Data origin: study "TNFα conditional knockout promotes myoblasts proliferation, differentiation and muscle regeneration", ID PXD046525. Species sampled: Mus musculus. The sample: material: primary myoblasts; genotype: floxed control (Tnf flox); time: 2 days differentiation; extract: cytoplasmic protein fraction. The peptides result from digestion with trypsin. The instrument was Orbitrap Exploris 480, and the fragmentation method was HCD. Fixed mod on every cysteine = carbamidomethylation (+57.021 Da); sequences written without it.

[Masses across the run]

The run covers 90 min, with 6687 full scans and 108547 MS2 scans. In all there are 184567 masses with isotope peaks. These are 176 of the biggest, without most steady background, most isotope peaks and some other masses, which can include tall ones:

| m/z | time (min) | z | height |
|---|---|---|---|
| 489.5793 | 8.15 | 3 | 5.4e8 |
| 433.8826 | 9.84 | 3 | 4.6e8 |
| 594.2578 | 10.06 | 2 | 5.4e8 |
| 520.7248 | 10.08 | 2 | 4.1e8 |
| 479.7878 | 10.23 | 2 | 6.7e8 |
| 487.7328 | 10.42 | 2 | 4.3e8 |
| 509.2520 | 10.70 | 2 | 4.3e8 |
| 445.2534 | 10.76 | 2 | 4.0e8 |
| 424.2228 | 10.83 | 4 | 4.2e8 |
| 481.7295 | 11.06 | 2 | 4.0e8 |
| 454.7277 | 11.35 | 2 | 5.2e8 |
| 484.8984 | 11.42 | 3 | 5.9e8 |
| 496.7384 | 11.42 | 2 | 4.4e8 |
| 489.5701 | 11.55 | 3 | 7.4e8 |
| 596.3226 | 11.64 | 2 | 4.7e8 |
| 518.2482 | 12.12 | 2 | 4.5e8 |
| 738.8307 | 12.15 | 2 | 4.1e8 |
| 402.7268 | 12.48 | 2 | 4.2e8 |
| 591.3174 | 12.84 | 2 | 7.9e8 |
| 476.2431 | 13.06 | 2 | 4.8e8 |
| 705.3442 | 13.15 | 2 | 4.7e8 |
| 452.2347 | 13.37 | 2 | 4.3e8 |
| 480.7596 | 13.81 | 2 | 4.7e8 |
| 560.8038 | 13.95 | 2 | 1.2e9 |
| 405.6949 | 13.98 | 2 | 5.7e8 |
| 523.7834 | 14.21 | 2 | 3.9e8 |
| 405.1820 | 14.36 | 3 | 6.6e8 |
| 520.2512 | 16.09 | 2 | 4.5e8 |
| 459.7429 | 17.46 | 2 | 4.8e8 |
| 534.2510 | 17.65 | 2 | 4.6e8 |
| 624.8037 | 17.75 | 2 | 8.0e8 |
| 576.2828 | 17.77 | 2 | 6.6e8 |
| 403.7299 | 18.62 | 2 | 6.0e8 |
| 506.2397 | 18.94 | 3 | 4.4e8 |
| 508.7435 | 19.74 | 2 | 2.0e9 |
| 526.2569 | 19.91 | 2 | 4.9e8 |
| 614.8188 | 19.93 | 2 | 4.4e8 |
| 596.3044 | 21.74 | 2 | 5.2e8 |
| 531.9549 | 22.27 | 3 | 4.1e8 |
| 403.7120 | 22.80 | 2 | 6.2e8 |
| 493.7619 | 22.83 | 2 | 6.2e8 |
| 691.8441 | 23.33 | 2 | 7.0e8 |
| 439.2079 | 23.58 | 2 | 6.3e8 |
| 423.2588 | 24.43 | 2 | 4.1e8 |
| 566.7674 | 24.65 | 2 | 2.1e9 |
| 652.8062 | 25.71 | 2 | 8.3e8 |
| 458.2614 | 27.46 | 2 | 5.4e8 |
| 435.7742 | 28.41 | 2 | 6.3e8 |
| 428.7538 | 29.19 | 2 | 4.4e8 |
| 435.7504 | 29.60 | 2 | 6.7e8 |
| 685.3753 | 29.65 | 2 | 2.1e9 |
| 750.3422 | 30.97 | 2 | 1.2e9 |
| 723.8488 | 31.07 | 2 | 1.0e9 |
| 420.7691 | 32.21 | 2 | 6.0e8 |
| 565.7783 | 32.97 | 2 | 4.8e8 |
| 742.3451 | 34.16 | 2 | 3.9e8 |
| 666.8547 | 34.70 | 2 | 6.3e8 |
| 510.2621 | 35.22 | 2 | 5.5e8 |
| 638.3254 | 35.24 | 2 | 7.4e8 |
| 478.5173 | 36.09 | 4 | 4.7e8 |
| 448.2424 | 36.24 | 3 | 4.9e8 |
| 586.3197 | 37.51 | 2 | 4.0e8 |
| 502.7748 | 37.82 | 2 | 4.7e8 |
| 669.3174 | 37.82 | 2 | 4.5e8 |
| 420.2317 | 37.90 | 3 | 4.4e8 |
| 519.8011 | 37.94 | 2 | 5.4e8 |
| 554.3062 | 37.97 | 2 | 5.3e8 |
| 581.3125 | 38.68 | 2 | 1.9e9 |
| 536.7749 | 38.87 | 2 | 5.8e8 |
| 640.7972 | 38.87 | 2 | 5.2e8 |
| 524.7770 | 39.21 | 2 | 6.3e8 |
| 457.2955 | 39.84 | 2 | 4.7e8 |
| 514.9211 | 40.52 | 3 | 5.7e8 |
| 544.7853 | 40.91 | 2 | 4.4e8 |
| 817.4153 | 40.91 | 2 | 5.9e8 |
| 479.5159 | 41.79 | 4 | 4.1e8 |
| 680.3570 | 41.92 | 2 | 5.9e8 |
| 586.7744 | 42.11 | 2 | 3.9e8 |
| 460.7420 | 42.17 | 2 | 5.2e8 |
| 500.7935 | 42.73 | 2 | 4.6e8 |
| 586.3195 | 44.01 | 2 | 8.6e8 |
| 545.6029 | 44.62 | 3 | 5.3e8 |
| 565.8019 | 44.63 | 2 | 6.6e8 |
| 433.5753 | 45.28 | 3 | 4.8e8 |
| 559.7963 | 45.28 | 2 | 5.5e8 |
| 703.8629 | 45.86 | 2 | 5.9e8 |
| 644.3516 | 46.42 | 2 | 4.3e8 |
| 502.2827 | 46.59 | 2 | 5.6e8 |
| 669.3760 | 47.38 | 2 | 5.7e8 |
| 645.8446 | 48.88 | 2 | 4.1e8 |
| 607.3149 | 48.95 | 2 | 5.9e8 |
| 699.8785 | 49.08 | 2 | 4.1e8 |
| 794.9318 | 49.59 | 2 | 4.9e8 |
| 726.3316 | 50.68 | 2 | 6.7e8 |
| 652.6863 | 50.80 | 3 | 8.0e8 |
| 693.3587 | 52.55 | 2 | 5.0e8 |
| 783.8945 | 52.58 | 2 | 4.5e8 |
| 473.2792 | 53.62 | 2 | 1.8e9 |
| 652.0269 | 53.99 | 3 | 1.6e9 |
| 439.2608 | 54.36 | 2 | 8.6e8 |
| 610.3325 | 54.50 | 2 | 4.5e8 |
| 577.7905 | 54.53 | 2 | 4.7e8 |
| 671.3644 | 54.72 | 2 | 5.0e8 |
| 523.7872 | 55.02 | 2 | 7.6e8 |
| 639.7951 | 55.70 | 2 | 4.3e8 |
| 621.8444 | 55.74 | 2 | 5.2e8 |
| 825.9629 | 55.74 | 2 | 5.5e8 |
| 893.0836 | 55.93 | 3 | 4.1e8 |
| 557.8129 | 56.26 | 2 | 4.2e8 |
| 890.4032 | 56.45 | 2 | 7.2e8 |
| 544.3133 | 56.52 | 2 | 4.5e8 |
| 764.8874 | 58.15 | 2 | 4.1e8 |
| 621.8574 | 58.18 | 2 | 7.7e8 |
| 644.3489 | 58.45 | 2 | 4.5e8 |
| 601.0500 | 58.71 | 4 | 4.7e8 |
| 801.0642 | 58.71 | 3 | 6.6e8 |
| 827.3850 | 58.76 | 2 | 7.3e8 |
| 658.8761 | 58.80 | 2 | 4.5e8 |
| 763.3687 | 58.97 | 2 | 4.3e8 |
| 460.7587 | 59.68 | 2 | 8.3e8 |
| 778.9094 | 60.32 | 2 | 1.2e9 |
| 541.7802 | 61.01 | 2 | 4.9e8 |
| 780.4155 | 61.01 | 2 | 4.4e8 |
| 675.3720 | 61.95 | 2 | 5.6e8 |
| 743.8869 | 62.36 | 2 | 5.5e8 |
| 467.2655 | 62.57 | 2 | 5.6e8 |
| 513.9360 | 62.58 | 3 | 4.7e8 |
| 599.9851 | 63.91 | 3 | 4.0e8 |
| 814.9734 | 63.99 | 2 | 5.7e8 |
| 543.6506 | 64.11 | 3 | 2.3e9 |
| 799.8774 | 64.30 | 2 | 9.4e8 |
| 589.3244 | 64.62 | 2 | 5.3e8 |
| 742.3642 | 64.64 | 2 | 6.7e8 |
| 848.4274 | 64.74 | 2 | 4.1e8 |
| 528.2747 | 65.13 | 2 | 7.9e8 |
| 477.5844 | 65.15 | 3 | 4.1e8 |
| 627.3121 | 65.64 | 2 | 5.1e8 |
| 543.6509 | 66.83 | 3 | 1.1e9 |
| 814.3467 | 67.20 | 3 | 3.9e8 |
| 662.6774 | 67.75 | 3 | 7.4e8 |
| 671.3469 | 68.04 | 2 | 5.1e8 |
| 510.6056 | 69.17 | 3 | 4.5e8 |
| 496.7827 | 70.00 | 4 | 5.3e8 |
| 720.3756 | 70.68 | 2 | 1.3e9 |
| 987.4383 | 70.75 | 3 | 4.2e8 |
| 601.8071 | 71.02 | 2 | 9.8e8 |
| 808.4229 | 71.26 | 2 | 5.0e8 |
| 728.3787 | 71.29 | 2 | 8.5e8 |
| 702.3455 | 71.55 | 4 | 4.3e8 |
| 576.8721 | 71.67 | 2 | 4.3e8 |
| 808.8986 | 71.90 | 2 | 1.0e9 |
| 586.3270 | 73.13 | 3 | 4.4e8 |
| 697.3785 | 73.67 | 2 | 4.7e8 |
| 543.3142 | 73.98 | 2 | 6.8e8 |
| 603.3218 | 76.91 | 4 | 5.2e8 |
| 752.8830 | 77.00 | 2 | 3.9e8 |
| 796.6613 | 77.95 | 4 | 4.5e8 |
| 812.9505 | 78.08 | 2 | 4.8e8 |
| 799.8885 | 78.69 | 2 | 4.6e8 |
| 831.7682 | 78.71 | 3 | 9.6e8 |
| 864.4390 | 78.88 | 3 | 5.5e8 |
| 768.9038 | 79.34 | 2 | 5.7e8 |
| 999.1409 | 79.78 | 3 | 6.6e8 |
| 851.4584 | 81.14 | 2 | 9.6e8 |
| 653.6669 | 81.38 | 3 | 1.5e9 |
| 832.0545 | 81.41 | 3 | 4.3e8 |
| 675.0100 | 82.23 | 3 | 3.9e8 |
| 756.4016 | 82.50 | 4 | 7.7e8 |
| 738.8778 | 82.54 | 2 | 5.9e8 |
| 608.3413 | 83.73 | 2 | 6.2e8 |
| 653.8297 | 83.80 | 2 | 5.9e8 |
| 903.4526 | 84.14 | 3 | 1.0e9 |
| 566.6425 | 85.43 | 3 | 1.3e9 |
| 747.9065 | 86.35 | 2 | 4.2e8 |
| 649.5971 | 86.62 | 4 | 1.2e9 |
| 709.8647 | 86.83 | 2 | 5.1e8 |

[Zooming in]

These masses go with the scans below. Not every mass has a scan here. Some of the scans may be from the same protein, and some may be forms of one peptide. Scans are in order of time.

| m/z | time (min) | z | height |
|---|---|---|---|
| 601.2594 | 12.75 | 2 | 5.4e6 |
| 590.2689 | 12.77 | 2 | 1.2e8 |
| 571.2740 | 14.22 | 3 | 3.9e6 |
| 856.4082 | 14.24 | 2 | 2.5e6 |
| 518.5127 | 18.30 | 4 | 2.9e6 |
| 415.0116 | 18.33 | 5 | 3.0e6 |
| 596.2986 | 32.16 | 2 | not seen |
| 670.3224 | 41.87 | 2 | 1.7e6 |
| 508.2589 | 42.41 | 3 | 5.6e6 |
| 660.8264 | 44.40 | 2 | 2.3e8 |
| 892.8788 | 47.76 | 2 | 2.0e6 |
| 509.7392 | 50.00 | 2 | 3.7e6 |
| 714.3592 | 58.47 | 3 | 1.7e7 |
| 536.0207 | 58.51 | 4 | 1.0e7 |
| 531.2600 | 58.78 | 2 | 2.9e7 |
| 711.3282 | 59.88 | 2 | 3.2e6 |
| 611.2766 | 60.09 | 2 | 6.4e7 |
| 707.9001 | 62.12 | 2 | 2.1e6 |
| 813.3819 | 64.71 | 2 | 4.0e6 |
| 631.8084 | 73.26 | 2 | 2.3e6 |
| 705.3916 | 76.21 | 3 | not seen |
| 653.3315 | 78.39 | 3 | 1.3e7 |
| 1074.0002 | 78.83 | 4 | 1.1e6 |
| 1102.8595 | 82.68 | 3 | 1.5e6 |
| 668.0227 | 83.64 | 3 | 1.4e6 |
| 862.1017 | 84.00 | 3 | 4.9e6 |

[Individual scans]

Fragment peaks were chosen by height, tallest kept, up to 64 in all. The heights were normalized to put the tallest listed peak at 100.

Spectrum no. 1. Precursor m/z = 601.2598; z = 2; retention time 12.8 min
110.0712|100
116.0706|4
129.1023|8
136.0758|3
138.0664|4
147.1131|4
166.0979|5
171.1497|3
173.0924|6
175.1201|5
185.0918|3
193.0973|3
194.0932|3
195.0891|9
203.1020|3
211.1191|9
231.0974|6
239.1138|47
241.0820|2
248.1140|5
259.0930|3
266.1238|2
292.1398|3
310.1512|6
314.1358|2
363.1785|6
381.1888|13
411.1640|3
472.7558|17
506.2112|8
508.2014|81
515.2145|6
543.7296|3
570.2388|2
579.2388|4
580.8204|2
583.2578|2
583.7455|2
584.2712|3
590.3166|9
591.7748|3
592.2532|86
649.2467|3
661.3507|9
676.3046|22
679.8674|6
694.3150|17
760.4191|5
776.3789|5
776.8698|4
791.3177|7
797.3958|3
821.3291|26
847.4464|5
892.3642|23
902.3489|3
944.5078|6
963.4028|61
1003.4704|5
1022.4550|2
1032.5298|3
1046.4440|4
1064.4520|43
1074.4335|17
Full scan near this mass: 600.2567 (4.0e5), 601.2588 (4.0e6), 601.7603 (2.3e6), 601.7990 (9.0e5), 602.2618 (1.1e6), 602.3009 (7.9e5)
Plausible peptides:
- HTAAPTDPTDGP with a sodium ion in place of a proton (+21.982 Da) (unlocalised) - 0.90
Source protein: Proteolipid protein 2 (Plp2, Q9R1Q7)
Matched peaks: {"110.0712": "imm(H)", "592.2532": "p-18^2+", "508.2014": "y5", "963.4028": "y10", "239.1138": "b2", "1064.4520": "y11", "821.3291": "y8", "892.3642": "y9", "676.3046": "b7-18", "694.3150": "b7", "381.1888": "b4", "211.1191": "a2", "506.2112": "b10-18^2+", "515.2145": "b10^2+", "173.0924": "y2", "310.1512": "b3", "363.1785": "b4-18", "116.0706": "y1", "1046.4440": "y11-18", "543.7296": "b11^2+", "649.2467": "internal PTDPTD(+21.98)", "292.1398": "b3-18", "314.1358": "internal PTD"}

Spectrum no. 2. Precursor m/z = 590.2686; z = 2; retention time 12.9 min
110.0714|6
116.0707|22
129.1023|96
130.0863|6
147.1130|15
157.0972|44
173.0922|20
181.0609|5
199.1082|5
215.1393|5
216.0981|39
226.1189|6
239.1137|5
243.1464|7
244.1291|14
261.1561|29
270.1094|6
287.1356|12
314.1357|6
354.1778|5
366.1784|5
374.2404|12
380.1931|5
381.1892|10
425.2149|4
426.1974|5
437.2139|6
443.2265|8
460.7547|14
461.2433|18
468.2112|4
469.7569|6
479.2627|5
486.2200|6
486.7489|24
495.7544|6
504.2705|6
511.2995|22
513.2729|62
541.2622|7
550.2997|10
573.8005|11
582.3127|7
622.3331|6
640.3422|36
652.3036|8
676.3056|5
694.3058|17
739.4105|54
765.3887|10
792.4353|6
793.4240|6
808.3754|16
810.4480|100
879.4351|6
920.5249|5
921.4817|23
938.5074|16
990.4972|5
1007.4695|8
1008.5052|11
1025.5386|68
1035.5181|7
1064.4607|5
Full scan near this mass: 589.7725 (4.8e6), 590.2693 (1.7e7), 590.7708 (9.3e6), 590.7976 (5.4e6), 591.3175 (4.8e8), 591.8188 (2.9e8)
Compared with scan 1, the neutral mass is about 21.98 Da lighter. Recurring here: scan 1's b2, b4, y1 and y2. Moved by the same mass: scan 1's y5 to 486.2200.
Plausible peptides:
- HTAAPTDPTDGP - 0.90
Source protein: Proteolipid protein 2 (Plp2, Q9R1Q7)
Matched peaks: {"116.0707": "y1", "173.0922": "y2", "381.1892": "b4", "110.0714": "imm(H)", "486.2200": "y5", "270.1094": "y3-18", "239.1137": "b2", "1064.4607": "b11", "676.3056": "b7-18", "468.2112": "y5-18"}

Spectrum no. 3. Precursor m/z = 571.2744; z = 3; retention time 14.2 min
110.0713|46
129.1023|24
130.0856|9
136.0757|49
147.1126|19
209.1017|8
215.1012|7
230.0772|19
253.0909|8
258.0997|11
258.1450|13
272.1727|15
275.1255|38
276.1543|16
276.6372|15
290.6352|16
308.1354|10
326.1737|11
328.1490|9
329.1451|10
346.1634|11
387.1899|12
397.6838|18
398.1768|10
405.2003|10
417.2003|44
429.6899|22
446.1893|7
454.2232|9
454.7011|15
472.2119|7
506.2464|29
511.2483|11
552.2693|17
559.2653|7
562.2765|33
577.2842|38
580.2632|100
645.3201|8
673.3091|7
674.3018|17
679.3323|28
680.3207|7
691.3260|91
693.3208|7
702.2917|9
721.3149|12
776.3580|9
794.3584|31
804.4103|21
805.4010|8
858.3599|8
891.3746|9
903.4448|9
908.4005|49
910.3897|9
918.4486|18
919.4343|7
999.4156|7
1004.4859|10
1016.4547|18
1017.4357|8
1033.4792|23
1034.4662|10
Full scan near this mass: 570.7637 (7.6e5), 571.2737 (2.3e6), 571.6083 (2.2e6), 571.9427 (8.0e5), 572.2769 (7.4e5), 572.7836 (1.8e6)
Plausible peptides:
- HHAAYVN(+0.98)NLNATEEK - 0.98
Source protein: Superoxide dismutase [Mn], mitochondrial (Sod2, P09671)
Matched peaks: {"580.2632": "b5", "691.3260": "y6", "136.0757": "imm(Y)", "908.4005": "b8", "110.0713": "imm(H)", "417.2003": "b4", "577.2842": "y5", "275.1255": "b2", "794.3584": "b7", "506.2464": "y4", "679.3323": "b6", "129.1023": "y1-18", "1033.4792": "y9", "804.4103": "y7", "147.1126": "y1", "230.0772": "internal N(+0.98)N", "397.6838": "b7^2+", "1016.4547": "y9-17", "918.4486": "y8", "552.2693": "a5", "674.3018": "y6-17", "276.1543": "y2", "290.6352": "b5^2+", "454.7011": "b8^2+", "258.1450": "y2-18", "387.1899": "y3-18", "511.2483": "b9^2+", "346.1634": "b3", "329.1451": "internal VN(+0.98)N", "405.2003": "y3", "328.1490": "b3-18", "130.0856": "y1-17", "891.3746": "b8-17", "209.1017": "b4^2+", "673.3091": "y6-18", "215.1012": "internal VN(+0.98)", "446.1893": "b8-17^2+"}

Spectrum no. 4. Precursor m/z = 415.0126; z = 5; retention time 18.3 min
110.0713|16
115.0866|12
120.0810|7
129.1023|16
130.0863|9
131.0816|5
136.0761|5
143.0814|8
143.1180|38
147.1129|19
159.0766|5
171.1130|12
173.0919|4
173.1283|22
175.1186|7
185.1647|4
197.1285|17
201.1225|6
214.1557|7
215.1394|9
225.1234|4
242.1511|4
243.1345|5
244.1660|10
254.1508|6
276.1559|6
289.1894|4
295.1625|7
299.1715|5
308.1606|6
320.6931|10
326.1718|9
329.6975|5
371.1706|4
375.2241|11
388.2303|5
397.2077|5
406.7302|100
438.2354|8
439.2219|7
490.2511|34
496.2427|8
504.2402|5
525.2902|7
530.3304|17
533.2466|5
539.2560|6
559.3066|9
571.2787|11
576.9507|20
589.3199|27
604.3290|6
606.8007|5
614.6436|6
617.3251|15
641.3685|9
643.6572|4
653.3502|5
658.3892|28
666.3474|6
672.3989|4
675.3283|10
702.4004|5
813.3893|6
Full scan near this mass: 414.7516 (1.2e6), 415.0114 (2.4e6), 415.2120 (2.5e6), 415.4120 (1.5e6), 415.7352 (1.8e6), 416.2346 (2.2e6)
Plausible peptides:
- AASLLEHHASQLCQHVNR - 0.99
Source protein: Coiled-coil domain-containing protein 22 (Ccdc22, Q9JIG7)
Matched peaks: {"576.9507": "y14^3+", "110.0713": "imm(H)", "115.0866": "a2", "571.2787": "y9^2+", "675.3283": "y11^2+", "496.2427": "y12^3+", "143.0814": "b2", "525.2902": "y4", "175.1186": "y1", "813.3893": "y6", "614.6436": "y15^3+", "539.2560": "y13^3+", "653.3502": "y5", "388.2303": "y3", "606.8007": "y10^2+", "643.6572": "y16^3+"}

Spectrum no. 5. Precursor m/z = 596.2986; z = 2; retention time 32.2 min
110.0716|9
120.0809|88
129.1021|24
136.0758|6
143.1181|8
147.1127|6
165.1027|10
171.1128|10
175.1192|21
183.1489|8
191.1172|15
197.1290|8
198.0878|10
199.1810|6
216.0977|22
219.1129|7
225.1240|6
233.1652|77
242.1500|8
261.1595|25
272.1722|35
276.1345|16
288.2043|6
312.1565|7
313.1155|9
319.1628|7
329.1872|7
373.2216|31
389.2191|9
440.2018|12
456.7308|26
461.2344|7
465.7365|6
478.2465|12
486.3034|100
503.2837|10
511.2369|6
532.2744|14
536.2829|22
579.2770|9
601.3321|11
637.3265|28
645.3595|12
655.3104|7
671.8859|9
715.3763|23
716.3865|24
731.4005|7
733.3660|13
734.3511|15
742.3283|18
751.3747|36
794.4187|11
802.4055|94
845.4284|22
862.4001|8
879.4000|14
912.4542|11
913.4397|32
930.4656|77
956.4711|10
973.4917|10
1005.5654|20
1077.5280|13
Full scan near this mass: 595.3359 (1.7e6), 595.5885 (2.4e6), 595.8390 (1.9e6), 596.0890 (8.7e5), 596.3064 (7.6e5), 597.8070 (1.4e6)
Plausible peptides:
- AFQEALAAAGDK - 0.90
Source protein: Thioredoxin (Txn, P10639)
Matched peaks: {"802.4055": "b8", "120.0809": "imm(F)", "930.4656": "b10", "913.4397": "b10-17", "716.3865": "y8", "129.1021": "y1-18", "845.4284": "y9", "191.1172": "a2", "532.2744": "y6", "645.3595": "y7", "478.2465": "y10-18^2+", "912.4542": "b10-18", "956.4711": "y10-17", "973.4917": "y10", "461.2344": "y5", "219.1129": "b2", "319.1628": "y3", "147.1127": "y1"}

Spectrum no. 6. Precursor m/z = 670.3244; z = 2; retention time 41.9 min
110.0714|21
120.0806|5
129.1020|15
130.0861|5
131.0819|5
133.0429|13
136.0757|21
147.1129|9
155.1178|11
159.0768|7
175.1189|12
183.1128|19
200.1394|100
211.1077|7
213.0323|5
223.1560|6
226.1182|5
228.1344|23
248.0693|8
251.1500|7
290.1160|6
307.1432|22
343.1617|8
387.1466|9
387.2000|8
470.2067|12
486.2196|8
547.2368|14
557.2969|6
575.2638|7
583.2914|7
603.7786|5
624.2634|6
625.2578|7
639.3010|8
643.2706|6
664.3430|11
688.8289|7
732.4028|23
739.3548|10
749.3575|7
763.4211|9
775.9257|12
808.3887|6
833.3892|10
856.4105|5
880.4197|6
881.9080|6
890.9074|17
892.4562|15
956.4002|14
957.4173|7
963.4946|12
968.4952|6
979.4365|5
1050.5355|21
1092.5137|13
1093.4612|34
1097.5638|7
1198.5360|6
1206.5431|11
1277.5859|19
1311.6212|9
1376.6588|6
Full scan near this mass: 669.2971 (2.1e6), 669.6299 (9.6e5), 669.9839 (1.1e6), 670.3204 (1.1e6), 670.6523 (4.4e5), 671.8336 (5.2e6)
Plausible peptides: no confident match

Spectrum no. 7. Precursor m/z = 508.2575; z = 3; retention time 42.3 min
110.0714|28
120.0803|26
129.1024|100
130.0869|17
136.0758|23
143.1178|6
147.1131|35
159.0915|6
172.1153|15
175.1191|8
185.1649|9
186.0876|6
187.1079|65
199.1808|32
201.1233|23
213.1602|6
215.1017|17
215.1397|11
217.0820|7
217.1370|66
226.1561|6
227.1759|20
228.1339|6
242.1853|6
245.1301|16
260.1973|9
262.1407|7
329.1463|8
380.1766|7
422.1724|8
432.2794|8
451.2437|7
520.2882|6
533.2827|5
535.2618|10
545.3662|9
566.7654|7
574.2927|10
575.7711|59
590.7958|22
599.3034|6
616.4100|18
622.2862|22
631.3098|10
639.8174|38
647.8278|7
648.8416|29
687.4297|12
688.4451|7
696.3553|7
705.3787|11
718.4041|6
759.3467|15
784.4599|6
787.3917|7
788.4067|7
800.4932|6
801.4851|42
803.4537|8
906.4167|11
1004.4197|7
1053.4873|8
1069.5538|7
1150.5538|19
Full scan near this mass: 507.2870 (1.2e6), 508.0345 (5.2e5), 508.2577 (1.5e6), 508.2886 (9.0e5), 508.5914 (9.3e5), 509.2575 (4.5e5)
Plausible peptides:
- MIKPFFHSLCDK - 0.99
Source protein: Thioredoxin (Txn, P10639)
Matched peaks: {"129.1024": "y1-18", "217.1370": "a2", "575.7711": "y9^2+", "639.8174": "y10^2+", "147.1131": "y1", "110.0714": "imm(H)", "120.0803": "imm(F)", "622.2862": "y5", "1150.5538": "y9", "130.0869": "y1-17", "245.1301": "b2", "759.3467": "y6", "906.4167": "y7", "631.3098": "b10^2+", "535.2618": "y4", "1053.4873": "y8", "422.1724": "y3", "262.1407": "y2", "696.3553": "y11^2+", "451.2437": "b7^2+", "380.1766": "y6^2+", "566.7654": "y9-18^2+"}

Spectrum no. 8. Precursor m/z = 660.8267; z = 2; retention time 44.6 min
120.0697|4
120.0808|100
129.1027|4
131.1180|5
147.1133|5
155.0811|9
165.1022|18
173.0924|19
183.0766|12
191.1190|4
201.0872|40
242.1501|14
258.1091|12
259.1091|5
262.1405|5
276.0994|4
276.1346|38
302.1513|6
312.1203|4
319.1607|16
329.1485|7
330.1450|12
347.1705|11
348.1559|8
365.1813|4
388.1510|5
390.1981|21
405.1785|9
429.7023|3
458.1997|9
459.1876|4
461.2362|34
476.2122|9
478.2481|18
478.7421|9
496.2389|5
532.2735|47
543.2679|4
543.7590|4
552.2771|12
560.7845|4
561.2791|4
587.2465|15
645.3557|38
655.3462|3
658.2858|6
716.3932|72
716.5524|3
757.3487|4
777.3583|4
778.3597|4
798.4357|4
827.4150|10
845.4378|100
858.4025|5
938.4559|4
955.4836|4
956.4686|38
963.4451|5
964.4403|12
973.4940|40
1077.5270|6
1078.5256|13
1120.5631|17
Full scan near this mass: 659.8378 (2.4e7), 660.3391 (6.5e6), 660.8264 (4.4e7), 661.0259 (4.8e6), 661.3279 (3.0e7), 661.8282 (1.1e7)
Against scan 5, this peptide measures about 129.06 Da heavier. Shared peaks include scan 5's y1, y3, y5, y6, y7, y8, y9 and y10.
Plausible peptides:
- EAFQEALAAAGDK - 0.99
Source protein: Thioredoxin (Txn, P10639)
Matched peaks: {"845.4378": "y9", "120.0808": "imm(F)", "716.3932": "y8", "532.2735": "y6", "973.4940": "y10", "201.0872": "b2", "645.3557": "y7", "956.4686": "y10-17", "276.1346": "internal FQ", "461.2362": "y5", "390.1981": "y4", "173.0924": "a2", "478.2481": "y10-18^2+", "1120.5631": "y11", "319.1607": "y3", "587.2465": "b5-18", "183.0766": "b2-18", "552.2771": "y11-17^2+", "330.1450": "b3-18", "258.1091": "internal QE", "347.1705": "internal AFQ", "405.1785": "internal FQE", "476.2122": "b4", "458.1997": "b4-18", "478.7421": "y10-17^2+", "348.1559": "b3", "658.2858": "b6-18", "262.1405": "y2", "147.1133": "y1", "459.1876": "b4-17", "129.1027": "y1-18", "560.7845": "y11^2+", "955.4836": "y10-18"}

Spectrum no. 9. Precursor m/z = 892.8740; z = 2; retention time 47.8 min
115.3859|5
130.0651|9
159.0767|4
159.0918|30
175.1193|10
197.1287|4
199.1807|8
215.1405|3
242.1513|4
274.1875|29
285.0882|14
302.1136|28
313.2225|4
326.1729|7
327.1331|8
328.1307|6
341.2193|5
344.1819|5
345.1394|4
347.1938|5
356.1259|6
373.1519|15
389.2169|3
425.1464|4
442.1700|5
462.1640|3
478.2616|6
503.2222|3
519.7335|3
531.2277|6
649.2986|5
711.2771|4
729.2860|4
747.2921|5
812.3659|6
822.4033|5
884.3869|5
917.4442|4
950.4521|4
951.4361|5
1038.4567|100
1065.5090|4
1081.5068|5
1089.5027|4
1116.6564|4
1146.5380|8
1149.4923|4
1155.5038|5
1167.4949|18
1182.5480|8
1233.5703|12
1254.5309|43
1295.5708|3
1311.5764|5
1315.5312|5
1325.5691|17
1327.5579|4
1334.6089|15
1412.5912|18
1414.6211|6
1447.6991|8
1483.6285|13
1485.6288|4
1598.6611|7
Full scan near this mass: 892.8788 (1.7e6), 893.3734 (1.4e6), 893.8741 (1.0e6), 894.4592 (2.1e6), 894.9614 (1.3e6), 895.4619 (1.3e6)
Plausible peptides:
- WDASASEPEYMEDVR - 0.99
Source protein: Mitofusin-1 (Mfn1, Q811U4)
Matched peaks: {"1038.4567": "y8", "1254.5309": "y10", "159.0918": "imm(W)", "274.1875": "y2", "302.1136": "b2", "1412.5912": "y12", "1167.4949": "y9", "1325.5691": "y11", "373.1519": "b3", "1483.6285": "y13", "175.1193": "y1", "1598.6611": "y14", "812.3659": "y6", "531.2277": "b5", "442.1700": "b4-18", "649.2986": "y5", "747.2921": "b7", "729.2860": "b7-18", "159.0767": "internal AS", "345.1394": "internal DASA", "1149.4923": "y9-18", "389.2169": "y3", "519.7335": "y8^2+", "503.2222": "a5"}

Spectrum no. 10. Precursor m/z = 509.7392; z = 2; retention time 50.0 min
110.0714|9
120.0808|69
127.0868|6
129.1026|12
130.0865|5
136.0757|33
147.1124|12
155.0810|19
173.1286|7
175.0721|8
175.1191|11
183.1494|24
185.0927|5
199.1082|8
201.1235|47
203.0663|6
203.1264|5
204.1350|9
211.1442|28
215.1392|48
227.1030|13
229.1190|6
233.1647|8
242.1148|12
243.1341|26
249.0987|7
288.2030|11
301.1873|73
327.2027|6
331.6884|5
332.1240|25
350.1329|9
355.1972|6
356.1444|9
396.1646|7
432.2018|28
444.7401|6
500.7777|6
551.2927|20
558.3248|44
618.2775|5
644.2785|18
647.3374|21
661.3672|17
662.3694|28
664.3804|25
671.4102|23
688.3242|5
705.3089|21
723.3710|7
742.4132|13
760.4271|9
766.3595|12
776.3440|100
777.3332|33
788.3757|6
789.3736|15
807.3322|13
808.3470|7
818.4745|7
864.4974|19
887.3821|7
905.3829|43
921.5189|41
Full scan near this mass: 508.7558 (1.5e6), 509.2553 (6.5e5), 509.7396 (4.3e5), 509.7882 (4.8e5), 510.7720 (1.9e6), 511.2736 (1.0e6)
Plausible peptides:
- LEASITEYA with a sodium ion in place of a proton (+21.982 Da) (unlocalised) - 0.90
Source protein: Thioredoxin (Txn, P10639)
Matched peaks: {"776.3440": "y7", "215.1392": "a2", "905.3829": "y8", "136.0757": "imm(Y)", "243.1341": "b2", "705.3089": "y6", "766.3595": "b7", "887.3821": "y8-18", "618.2775": "y5"}

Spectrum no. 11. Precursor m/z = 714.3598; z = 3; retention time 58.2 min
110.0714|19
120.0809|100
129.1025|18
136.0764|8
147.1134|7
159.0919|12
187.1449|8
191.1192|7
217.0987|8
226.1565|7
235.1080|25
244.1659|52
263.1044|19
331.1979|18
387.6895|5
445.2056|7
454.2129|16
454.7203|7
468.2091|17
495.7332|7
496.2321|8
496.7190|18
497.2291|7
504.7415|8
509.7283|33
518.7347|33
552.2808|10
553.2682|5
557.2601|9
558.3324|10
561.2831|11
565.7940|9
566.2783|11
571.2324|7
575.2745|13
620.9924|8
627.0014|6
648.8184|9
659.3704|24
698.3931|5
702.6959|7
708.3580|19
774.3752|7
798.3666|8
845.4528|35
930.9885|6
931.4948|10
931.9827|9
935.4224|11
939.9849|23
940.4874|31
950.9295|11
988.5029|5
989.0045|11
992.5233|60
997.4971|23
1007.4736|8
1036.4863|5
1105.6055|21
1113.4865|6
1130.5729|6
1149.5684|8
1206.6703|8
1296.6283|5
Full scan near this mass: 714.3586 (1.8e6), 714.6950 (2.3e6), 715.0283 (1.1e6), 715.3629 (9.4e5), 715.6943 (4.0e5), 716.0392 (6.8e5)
Plausible peptides:
- FN(+0.98)GGGHINHTIFWTNLSPK - 0.99
Source protein: Superoxide dismutase [Mn], mitochondrial (Sod2, P09671)
Matched peaks: {"120.0809": "imm(F)", "992.5233": "y8", "244.1659": "y2", "845.4528": "y7", "518.7347": "b10^2+", "509.7283": "b10-18^2+", "940.4874": "y17^2+ M+1", "235.1080": "a2", "659.3704": "y6", "997.4971": "y18^2+", "939.9849": "y17^2+", "1105.6055": "y9", "708.3580": "p-18^3+", "110.0714": "imm(H)", "263.1044": "b2", "129.1025": "y1-18", "331.1979": "y3", "468.2091": "b9^2+", "575.2745": "b11^2+", "159.0919": "imm(W)", "566.2783": "b11-18^2+", "989.0045": "y18-18^2+ M+1", "935.4224": "b9", "558.3324": "y5", "931.4948": "y17-18^2+ M+1", "648.8184": "b12^2+", "1206.6703": "y10", "798.3666": "b8", "226.1565": "y2-18", "147.1134": "y1", "571.2324": "b6", "930.9885": "y17-18^2+", "988.5029": "y18-18^2+", "1296.6283": "b12"}

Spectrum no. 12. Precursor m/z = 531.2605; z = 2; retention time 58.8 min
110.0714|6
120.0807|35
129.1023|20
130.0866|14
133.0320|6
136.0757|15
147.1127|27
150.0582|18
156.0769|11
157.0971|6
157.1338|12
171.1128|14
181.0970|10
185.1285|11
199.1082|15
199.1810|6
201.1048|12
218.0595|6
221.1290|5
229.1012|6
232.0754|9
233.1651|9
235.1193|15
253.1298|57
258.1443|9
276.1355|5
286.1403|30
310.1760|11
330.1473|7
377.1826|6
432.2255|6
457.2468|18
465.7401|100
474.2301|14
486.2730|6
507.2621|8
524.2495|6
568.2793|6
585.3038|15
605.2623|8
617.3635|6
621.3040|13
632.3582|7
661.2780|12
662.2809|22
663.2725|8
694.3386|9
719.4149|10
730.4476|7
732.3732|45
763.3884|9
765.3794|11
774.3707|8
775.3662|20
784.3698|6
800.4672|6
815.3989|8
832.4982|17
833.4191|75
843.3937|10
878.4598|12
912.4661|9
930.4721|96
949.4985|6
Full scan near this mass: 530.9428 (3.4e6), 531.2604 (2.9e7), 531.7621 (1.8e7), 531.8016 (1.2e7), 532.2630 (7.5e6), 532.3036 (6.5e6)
Plausible peptides:
- MPTFQFYK - 0.99
Source protein: Thioredoxin (Txn, P10639)
Matched peaks: {"465.7401": "y7^2+", "930.4721": "y7", "833.4191": "y6", "732.3732": "y5", "120.0807": "imm(F)", "147.1127": "y1", "129.1023": "y1-18", "457.2468": "y3", "585.3038": "y4", "136.0757": "imm(Y)", "199.1082": "internal PT", "130.0866": "y1-17", "171.1128": "internal PT-28", "621.3040": "internal PTFQF", "201.1048": "a2", "310.1760": "y2", "181.0970": "internal PT-18", "912.4661": "y7-18", "330.1473": "b3", "524.2495": "internal TFQF", "229.1012": "b2", "377.1826": "internal TFQ", "784.3698": "internal PTFQFY", "568.2793": "y4-17", "276.1355": "internal FQ"}

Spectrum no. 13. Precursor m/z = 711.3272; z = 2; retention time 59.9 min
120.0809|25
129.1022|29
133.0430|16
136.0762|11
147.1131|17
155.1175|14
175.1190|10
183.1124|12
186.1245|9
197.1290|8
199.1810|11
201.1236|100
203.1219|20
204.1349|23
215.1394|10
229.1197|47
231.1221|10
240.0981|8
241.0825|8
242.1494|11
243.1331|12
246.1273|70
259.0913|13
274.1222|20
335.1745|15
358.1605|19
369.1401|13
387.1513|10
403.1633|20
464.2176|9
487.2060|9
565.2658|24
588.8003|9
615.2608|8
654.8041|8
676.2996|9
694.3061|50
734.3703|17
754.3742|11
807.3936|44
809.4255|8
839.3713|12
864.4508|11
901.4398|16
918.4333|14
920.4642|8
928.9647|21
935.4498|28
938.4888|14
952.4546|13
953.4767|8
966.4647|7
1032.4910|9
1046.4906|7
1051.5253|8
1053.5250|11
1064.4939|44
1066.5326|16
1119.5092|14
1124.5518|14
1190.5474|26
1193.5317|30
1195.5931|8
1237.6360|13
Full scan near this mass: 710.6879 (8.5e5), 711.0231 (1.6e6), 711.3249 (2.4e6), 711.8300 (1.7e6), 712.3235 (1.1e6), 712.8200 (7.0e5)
Plausible peptides:
- DLEEQIETEMGK - 0.99
Source protein: Coiled-coil domain-containing protein 22 (Ccdc22, Q9JIG7)
Matched peaks: {"201.1236": "a2", "694.3061": "y6", "229.1197": "b2", "1064.4939": "y9", "807.3936": "y7", "1193.5317": "y10", "129.1022": "y1-18", "935.4498": "y8", "565.2658": "y5", "204.1349": "y2", "358.1605": "b3", "147.1131": "y1", "335.1745": "y3", "918.4333": "y8-17", "259.0913": "internal EE", "369.1401": "internal EEQ-18", "839.3713": "b7-18", "243.1331": "internal LE", "242.1494": "internal QI", "387.1513": "internal EEQ", "215.1394": "internal LE-28", "464.2176": "y4", "676.2996": "y6-18", "186.1245": "y2-18", "487.2060": "b4", "241.0825": "internal EE-18", "615.2608": "b5", "1046.4906": "y9-18"}
Apparently also in the isolation window: CLELFTELAEDKENYKK [z=3] - b2 274.1222, b3 403.1633, y8 1053.5250, y9 1124.5518, y10 1237.6360

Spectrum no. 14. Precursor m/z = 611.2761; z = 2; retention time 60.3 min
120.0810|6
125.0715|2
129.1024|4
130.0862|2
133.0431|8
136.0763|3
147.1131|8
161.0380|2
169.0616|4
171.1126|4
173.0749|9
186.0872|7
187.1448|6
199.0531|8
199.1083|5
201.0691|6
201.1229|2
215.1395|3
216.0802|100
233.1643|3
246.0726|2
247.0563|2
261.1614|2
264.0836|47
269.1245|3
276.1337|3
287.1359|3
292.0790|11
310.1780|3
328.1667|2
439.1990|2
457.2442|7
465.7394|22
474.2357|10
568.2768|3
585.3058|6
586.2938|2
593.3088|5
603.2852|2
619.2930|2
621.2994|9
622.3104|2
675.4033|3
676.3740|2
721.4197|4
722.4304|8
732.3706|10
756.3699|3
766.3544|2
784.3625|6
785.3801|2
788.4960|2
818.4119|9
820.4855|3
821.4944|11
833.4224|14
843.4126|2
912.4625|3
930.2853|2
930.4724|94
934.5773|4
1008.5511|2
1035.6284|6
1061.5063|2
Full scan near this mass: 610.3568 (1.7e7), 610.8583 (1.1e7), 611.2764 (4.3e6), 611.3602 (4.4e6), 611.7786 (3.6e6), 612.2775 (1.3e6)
Compared with scan 12, the neutral mass is about 160.03 Da heavier. Shared peaks include that scan's y1, y2, y3, y4, y5, y6, y7 and y7^2+.
Plausible peptides:
- CMPTFQFYK - 0.99
Source protein: Thioredoxin (Txn, P10639)
Matched peaks: {"930.4724": "y7", "264.0836": "a2", "465.7394": "y7^2+", "833.4224": "y6", "292.0790": "b2", "732.3706": "y5", "474.2357": "internal PTFQ", "621.2994": "internal PTFQF", "133.0431": "a1", "147.1131": "y1", "457.2442": "y3", "784.3625": "internal PTFQFY", "120.0810": "imm(F)", "585.3058": "y4", "199.1083": "internal PT", "171.1126": "internal PT-28", "129.1024": "y1-18", "310.1780": "y2", "276.1337": "internal FQ", "912.4625": "y7-18", "136.0763": "imm(Y)", "568.2768": "y4-17", "130.0862": "y1-17", "1061.5063": "y8", "439.1990": "internal QFY"}

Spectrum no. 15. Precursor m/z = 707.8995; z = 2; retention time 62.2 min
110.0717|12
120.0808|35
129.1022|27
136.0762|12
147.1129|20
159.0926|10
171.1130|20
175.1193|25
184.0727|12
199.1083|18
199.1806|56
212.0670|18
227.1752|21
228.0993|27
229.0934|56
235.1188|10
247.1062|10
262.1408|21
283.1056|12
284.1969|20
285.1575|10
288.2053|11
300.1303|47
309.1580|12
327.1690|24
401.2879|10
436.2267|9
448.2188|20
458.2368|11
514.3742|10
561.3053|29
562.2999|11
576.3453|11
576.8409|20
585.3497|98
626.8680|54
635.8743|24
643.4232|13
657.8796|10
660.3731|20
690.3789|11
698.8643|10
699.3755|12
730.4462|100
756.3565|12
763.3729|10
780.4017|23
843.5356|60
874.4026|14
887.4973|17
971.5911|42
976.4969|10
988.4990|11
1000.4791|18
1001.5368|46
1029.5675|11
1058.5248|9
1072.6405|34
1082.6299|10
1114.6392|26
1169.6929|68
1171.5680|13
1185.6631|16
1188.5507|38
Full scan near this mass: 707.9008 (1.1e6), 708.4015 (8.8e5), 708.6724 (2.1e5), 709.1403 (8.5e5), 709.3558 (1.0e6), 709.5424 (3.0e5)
Plausible peptides:
- GSTPTQISEIIIR - 0.99
Source protein: E3 ubiquitin-protein ligase MYCBP2 (Mycbp2, Q7TPH6)
Matched peaks: {"730.4462": "y6", "585.3497": "y10^2+", "1169.6929": "y10", "843.5356": "y7", "199.1806": "internal II-28", "626.8680": "y11-18^2+", "971.5911": "y8", "1072.6405": "y9", "228.0993": "b3-18", "175.1193": "y1", "635.8743": "y11^2+", "327.1690": "internal PTQ", "227.1752": "internal II", "576.8409": "y10-17^2+", "171.1130": "internal TP-28", "199.1083": "internal TP", "309.1580": "internal PTQ-18", "288.2053": "y2", "576.3453": "y10-18^2+", "514.3742": "y4", "401.2879": "y3"}
Apparently also in the isolation window: NNALNQVVLWDK [z=2] - y1 147.1129, b2 229.0934, y2 262.1408, b3 300.1303, y3 448.2188, y4 561.3053, y5 660.3731, y7 887.4973, y10 1185.6631

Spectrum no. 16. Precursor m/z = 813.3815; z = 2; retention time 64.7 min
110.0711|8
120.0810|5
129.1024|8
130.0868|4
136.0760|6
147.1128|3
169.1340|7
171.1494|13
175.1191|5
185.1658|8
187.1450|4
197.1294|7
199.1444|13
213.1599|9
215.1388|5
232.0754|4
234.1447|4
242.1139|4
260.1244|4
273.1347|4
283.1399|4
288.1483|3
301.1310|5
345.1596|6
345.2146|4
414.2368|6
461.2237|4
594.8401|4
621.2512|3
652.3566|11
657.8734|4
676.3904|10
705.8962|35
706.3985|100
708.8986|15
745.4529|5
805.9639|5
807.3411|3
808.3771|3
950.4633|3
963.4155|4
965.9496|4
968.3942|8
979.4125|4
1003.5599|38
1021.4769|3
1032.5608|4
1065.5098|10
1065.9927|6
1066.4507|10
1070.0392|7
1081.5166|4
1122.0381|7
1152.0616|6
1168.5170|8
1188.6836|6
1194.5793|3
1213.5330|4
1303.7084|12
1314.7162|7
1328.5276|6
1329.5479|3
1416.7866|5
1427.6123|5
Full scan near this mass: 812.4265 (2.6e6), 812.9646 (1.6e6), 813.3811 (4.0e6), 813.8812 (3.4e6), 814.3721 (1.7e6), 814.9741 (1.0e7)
Plausible peptides:
- VVVDFSATWCGPCK - 0.90
Source protein: Thioredoxin (Txn, P10639)
Matched peaks: {"199.1444": "b2", "171.1494": "a2", "1066.4507": "y9", "129.1024": "y1-18", "1328.5276": "y11", "1427.6123": "y12", "120.0810": "imm(F)", "1213.5330": "y10", "461.2237": "y4", "130.0868": "y1-17", "979.4125": "y8", "147.1128": "y1", "621.2512": "y5", "807.3411": "y6"}

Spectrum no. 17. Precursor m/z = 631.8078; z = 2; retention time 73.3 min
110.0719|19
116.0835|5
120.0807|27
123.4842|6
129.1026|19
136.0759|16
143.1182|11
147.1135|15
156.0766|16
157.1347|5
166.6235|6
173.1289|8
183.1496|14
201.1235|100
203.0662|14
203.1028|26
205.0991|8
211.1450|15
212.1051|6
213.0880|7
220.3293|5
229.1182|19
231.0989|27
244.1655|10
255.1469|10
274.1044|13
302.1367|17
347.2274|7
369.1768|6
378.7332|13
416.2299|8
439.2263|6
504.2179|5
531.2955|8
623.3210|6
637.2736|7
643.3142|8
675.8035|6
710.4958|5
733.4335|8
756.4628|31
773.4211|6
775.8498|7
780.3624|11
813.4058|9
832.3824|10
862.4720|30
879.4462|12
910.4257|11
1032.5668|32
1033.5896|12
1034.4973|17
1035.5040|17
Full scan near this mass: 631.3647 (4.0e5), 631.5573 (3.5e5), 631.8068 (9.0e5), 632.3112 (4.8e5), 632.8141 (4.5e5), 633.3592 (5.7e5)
Plausible peptides: no peptide assigned

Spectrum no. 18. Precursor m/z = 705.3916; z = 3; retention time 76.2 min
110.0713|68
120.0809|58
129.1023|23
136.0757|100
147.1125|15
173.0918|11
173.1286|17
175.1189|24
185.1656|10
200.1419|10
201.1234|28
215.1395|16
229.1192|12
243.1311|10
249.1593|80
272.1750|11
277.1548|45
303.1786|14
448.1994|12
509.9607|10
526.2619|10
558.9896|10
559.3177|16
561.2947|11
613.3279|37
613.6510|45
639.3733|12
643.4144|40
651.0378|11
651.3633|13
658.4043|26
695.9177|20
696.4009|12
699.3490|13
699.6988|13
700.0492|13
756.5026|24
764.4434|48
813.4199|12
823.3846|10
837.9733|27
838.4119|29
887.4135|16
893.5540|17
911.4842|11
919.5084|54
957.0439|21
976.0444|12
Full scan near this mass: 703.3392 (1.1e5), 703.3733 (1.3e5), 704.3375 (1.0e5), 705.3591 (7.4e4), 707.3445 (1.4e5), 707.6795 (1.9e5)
Plausible peptides:
- YLYFHLQQQHLIELIR - 0.99
Source protein: Glucose-induced degradation protein 8 homolog (Gid8, Q9D7M1)
Matched peaks: {"136.0757": "imm(Y)", "249.1593": "a2", "110.0713": "imm(H)", "120.0809": "imm(F)", "919.5084": "y14^2+", "764.4434": "y12^2+", "277.1548": "b2", "643.4144": "y5", "837.9733": "y13^2+", "175.1189": "y1", "756.5026": "y6", "695.9177": "y11^2+", "893.5540": "y7", "639.3733": "y10^2+", "448.1994": "internal YFH", "976.0444": "y15^2+", "651.0378": "y15^3+", "558.9896": "y13^3+"}

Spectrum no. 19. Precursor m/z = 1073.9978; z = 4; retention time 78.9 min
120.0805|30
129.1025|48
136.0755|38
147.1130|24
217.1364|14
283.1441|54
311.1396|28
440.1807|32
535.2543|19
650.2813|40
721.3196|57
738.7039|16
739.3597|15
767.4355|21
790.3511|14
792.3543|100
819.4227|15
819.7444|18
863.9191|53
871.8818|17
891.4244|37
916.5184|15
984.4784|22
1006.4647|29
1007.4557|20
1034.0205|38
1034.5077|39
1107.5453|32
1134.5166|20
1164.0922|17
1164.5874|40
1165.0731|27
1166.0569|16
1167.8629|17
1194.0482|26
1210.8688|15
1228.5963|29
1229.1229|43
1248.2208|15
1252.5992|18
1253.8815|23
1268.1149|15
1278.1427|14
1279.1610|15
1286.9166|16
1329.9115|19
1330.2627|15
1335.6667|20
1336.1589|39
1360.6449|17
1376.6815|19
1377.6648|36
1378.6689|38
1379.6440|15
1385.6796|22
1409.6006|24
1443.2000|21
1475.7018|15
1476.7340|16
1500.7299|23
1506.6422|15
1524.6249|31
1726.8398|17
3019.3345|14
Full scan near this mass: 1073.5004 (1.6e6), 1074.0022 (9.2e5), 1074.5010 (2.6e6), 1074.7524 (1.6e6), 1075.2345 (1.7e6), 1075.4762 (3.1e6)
Plausible peptides:
- MIKPFFHSLCDKYSNVVFLEVDVDDCQDVAADCEVK - 0.90
Source protein: Thioredoxin (Txn, P10639)
Matched peaks: {"792.3543": "y7", "721.3196": "y6", "129.1025": "y1-18", "1164.5874": "b19^2+ M+1", "650.2813": "y5", "1336.1589": "b22^2+ M+1", "1034.0205": "b17^2+", "136.0755": "imm(Y)", "891.4244": "y8", "1107.5453": "b18^2+", "120.0805": "imm(F)", "1228.5963": "b20^2+", "1006.4647": "y9", "147.1130": "y1", "984.4784": "b16^2+", "1134.5166": "y10", "1335.6667": "b22^2+", "1376.6815": "b23-17^2+", "535.2543": "y4", "1167.8629": "b29^3+", "1164.0922": "b19^2+", "738.7039": "b18^3+", "819.4227": "b20^3+", "217.1364": "a2", "1278.1427": "b21^2+"}

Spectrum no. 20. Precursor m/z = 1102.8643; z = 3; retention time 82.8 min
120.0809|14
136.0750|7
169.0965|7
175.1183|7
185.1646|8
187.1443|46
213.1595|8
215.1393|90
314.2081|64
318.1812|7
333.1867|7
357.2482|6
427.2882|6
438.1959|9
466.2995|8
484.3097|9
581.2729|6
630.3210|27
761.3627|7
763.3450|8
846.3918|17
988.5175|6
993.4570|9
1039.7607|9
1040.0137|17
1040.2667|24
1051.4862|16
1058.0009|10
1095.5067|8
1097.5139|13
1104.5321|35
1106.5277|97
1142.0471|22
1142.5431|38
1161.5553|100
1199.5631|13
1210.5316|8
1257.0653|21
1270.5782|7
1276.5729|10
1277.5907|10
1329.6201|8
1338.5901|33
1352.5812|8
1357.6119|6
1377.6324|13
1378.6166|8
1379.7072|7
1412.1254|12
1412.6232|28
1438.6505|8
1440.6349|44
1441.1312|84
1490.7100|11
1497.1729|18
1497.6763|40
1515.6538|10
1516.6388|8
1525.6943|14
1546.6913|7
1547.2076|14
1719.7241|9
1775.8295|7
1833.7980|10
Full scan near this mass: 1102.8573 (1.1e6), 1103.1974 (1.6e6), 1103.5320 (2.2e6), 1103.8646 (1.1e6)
Plausible peptides:
- TLVLGFYDDAPPQDHFLTDPAFSEPAEGTR - 0.99
Source protein: Solute carrier family 12 member 9 (Slc12a9, Q99MR3)
Matched peaks: {"1161.5553": "y11", "1106.5277": "y20^2+", "215.1393": "b2", "1441.1312": "y26^2+ M+1", "314.2081": "b3", "187.1443": "a2", "1440.6349": "y26^2+", "1497.6763": "y27^2+ M+1", "1142.5431": "y21^2+ M+1", "1338.5901": "y24^2+", "1412.6232": "y25^2+ M+1", "630.3210": "y6", "1142.0471": "y21^2+", "1257.0653": "y23^2+", "1497.1729": "y27^2+", "846.3918": "y8", "120.0809": "imm(F)", "1097.5139": "y20-18^2+", "1377.6324": "y13", "1199.5631": "y22^2+", "1412.1254": "y25^2+", "1490.7100": "y14", "1058.0009": "y19^2+", "1276.5729": "y12", "438.1959": "internal PPQD", "484.3097": "b5", "993.4570": "y9", "213.1595": "internal LV", "466.2995": "b5-18", "185.1646": "internal LV-28", "333.1867": "y3", "169.0965": "internal AP", "318.1812": "internal LGF", "136.0750": "imm(Y)", "1546.6913": "y28^2+", "175.1183": "y1", "581.2729": "y11^2+", "427.2882": "b4"}

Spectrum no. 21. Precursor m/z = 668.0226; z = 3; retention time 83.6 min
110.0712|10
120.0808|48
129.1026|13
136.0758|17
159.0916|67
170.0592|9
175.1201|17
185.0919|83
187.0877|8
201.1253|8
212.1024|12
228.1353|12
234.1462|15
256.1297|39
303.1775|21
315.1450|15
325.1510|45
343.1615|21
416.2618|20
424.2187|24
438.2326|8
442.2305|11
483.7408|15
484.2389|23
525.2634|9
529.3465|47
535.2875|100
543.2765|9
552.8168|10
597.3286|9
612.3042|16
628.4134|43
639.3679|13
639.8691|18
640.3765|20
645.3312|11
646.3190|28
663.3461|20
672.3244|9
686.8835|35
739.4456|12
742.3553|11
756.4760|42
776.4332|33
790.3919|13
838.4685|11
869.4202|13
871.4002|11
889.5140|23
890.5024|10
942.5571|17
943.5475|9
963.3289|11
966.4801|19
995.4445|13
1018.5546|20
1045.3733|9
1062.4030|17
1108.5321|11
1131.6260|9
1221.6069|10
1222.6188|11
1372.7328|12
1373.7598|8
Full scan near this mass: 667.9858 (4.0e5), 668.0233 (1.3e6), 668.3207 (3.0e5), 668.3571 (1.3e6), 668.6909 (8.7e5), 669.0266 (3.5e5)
Plausible peptides:
- (+42.01)-AAASVTSPGSLELLQPGFSK - 0.99
Source protein: TNF receptor-associated factor 2 (Traf2, P39429)
Matched peaks: {"535.2875": "y5", "185.0919": "b2", "120.0808": "imm(F)", "325.1510": "b4-18", "256.1297": "b3", "686.8835": "y13^2+", "776.4332": "y7", "646.3190": "y6-17", "424.2187": "b5-18", "889.5140": "y8", "484.2389": "internal PGSLE", "343.1615": "b4", "1018.5546": "y9", "663.3461": "y6", "966.4801": "b11-18", "612.3042": "b7-18", "234.1462": "y2", "129.1026": "y1-18", "228.1353": "a3", "1372.7328": "y13", "442.2305": "b5", "645.3312": "y6-18", "543.2765": "b6", "525.2634": "b6-18", "597.3286": "internal PGSLEL", "1131.6260": "y10", "438.2326": "y4", "201.1253": "internal VT"}
Apparently also in the isolation window: MNSQEEDEVWQVIIGAR [z=3] - y1 175.1201, y3 303.1775, y4 416.2618, y5 529.3465, y6 628.4134, y7 756.4760, y8 942.5571, b9 1062.4030

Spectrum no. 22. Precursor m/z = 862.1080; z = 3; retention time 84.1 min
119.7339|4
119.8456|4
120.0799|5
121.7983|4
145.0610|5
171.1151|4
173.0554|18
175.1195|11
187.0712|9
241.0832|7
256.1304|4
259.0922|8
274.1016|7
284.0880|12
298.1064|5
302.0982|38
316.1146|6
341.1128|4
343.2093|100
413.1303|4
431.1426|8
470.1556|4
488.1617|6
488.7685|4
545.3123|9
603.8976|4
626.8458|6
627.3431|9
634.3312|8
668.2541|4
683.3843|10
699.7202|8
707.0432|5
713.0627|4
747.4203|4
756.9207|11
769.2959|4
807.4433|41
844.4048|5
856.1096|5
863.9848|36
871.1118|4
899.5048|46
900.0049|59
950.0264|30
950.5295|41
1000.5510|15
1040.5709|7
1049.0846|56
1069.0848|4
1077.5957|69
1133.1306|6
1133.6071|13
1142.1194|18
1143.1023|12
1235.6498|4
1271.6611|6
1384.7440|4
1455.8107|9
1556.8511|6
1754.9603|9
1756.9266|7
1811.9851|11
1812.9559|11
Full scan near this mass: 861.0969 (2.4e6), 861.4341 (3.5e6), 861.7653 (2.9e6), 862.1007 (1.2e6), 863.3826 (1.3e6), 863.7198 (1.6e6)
Plausible peptides:
- DGEEGPTTALTFLYLPRPPADPAR - 0.99
Source protein: Solute carrier family 12 member 9 (Slc12a9, Q99MR3)
Matched peaks: {"343.2093": "y3", "1077.5957": "y20^2+", "900.0049": "y16^2+ M+1", "1049.0846": "y19^2+", "899.5048": "y16^2+", "950.5295": "y17^2+ M+1", "807.4433": "y14^2+", "302.0982": "b3", "863.9848": "y15^2+", "950.0264": "y17^2+", "1142.1194": "y21^2+", "173.0554": "b2", "1000.5510": "y18^2+", "1133.6071": "y21-17^2+", "284.0880": "b3-18", "756.9207": "y13^2+", "175.1195": "y1", "683.3843": "y12^2+", "187.0712": "internal GE", "627.3431": "y11^2+ M+1", "545.3123": "y10^2+", "634.3312": "internal PRPPAD", "431.1426": "b4", "259.0922": "internal EE", "1040.5709": "y19-17^2+", "241.0832": "internal EE-18", "274.1016": "a3", "316.1146": "internal GEE", "488.1617": "b5", "626.8458": "y11^2+", "120.0799": "imm(F)", "856.1096": "p-18^3+", "145.0610": "a2", "413.1303": "b4-18", "769.2959": "b8-18", "1069.0848": "y20-17^2+", "256.1304": "y5-18^2+", "1235.6498": "y11-17", "470.1556": "b5-18", "668.2541": "b7-18", "488.7685": "y9^2+"}

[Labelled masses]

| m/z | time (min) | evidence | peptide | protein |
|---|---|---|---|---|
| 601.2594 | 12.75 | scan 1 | HTAAPTDPTDGP with a sodium ion in place of a proton (+21.982 Da) (unlocalised) | Plp2 |
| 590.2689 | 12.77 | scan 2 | HTAAPTDPTDGP | Plp2 |
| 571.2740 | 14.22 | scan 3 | HHAAYVN(+0.98)NLNATEEK | Sod2 |
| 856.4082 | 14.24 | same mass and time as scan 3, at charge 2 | HHAAYVN(+0.98)NLNATEEK | Sod2 |
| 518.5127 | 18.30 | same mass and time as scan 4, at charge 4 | AASLLEHHASQLCQHVNR | Ccdc22 |
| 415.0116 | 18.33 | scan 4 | AASLLEHHASQLCQHVNR | Ccdc22 |
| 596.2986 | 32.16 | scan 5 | AFQEALAAAGDK | Txn |
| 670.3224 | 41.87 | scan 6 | unknown | - |
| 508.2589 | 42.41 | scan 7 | MIKPFFHSLCDK | Txn |
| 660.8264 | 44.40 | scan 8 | EAFQEALAAAGDK | Txn |
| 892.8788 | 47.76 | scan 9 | WDASASEPEYMEDVR | Mfn1 |
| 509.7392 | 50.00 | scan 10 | LEASITEYA with a sodium ion in place of a proton (+21.982 Da) (unlocalised) | Txn |
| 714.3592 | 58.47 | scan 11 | FN(+0.98)GGGHINHTIFWTNLSPK | Sod2 |
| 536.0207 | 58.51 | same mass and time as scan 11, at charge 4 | FN(+0.98)GGGHINHTIFWTNLSPK | Sod2 |
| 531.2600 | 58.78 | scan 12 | MPTFQFYK | Txn |
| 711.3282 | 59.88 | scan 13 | DLEEQIETEMGK | Ccdc22 |
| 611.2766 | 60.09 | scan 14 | CMPTFQFYK | Txn |
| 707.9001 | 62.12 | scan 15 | GSTPTQISEIIIR | Mycbp2 |
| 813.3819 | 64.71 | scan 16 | VVVDFSATWCGPCK | Txn |
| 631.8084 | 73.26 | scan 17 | unknown | - |
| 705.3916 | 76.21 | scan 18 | YLYFHLQQQHLIELIR | Gid8 |
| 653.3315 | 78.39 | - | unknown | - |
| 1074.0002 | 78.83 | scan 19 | MIKPFFHSLCDKYSNVVFLEVDVDDCQDVAADCEVK | Txn |
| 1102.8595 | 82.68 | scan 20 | TLVLGFYDDAPPQDHFLTDPAFSEPAEGTR | Slc12a9 |
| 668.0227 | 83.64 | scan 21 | (+42.01)-AAASVTSPGSLELLQPGFSK | Traf2 |
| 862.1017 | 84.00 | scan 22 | DGEEGPTTALTFLYLPRPPADPAR | Slc12a9 |

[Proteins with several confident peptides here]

- Scans 3 and 11: 2 peptides of Superoxide dismutase [Mn], mitochondrial (Sod2, P09671). These scans cover residues 54-68 and 90-108 of its 222 residues.
- Scans 4 and 13: 2 peptides of Coiled-coil domain-containing protein 22 (Ccdc22, Q9JIG7). These scans cover residues 203-220 and 586-597 of its 627 residues.
- Scans 5, 7, 8, 10, 12, 14, 16 and 19: 8 peptides of Thioredoxin (Txn, P10639). These scans cover residues 9-21, 23-81 and 97-105 of its 105 residues.
- Scans 20 and 22: 2 peptides of Solute carrier family 12 member 9 (Slc12a9, Q99MR3). These scans cover residues 626-655 and 859-882 of its 914 residues.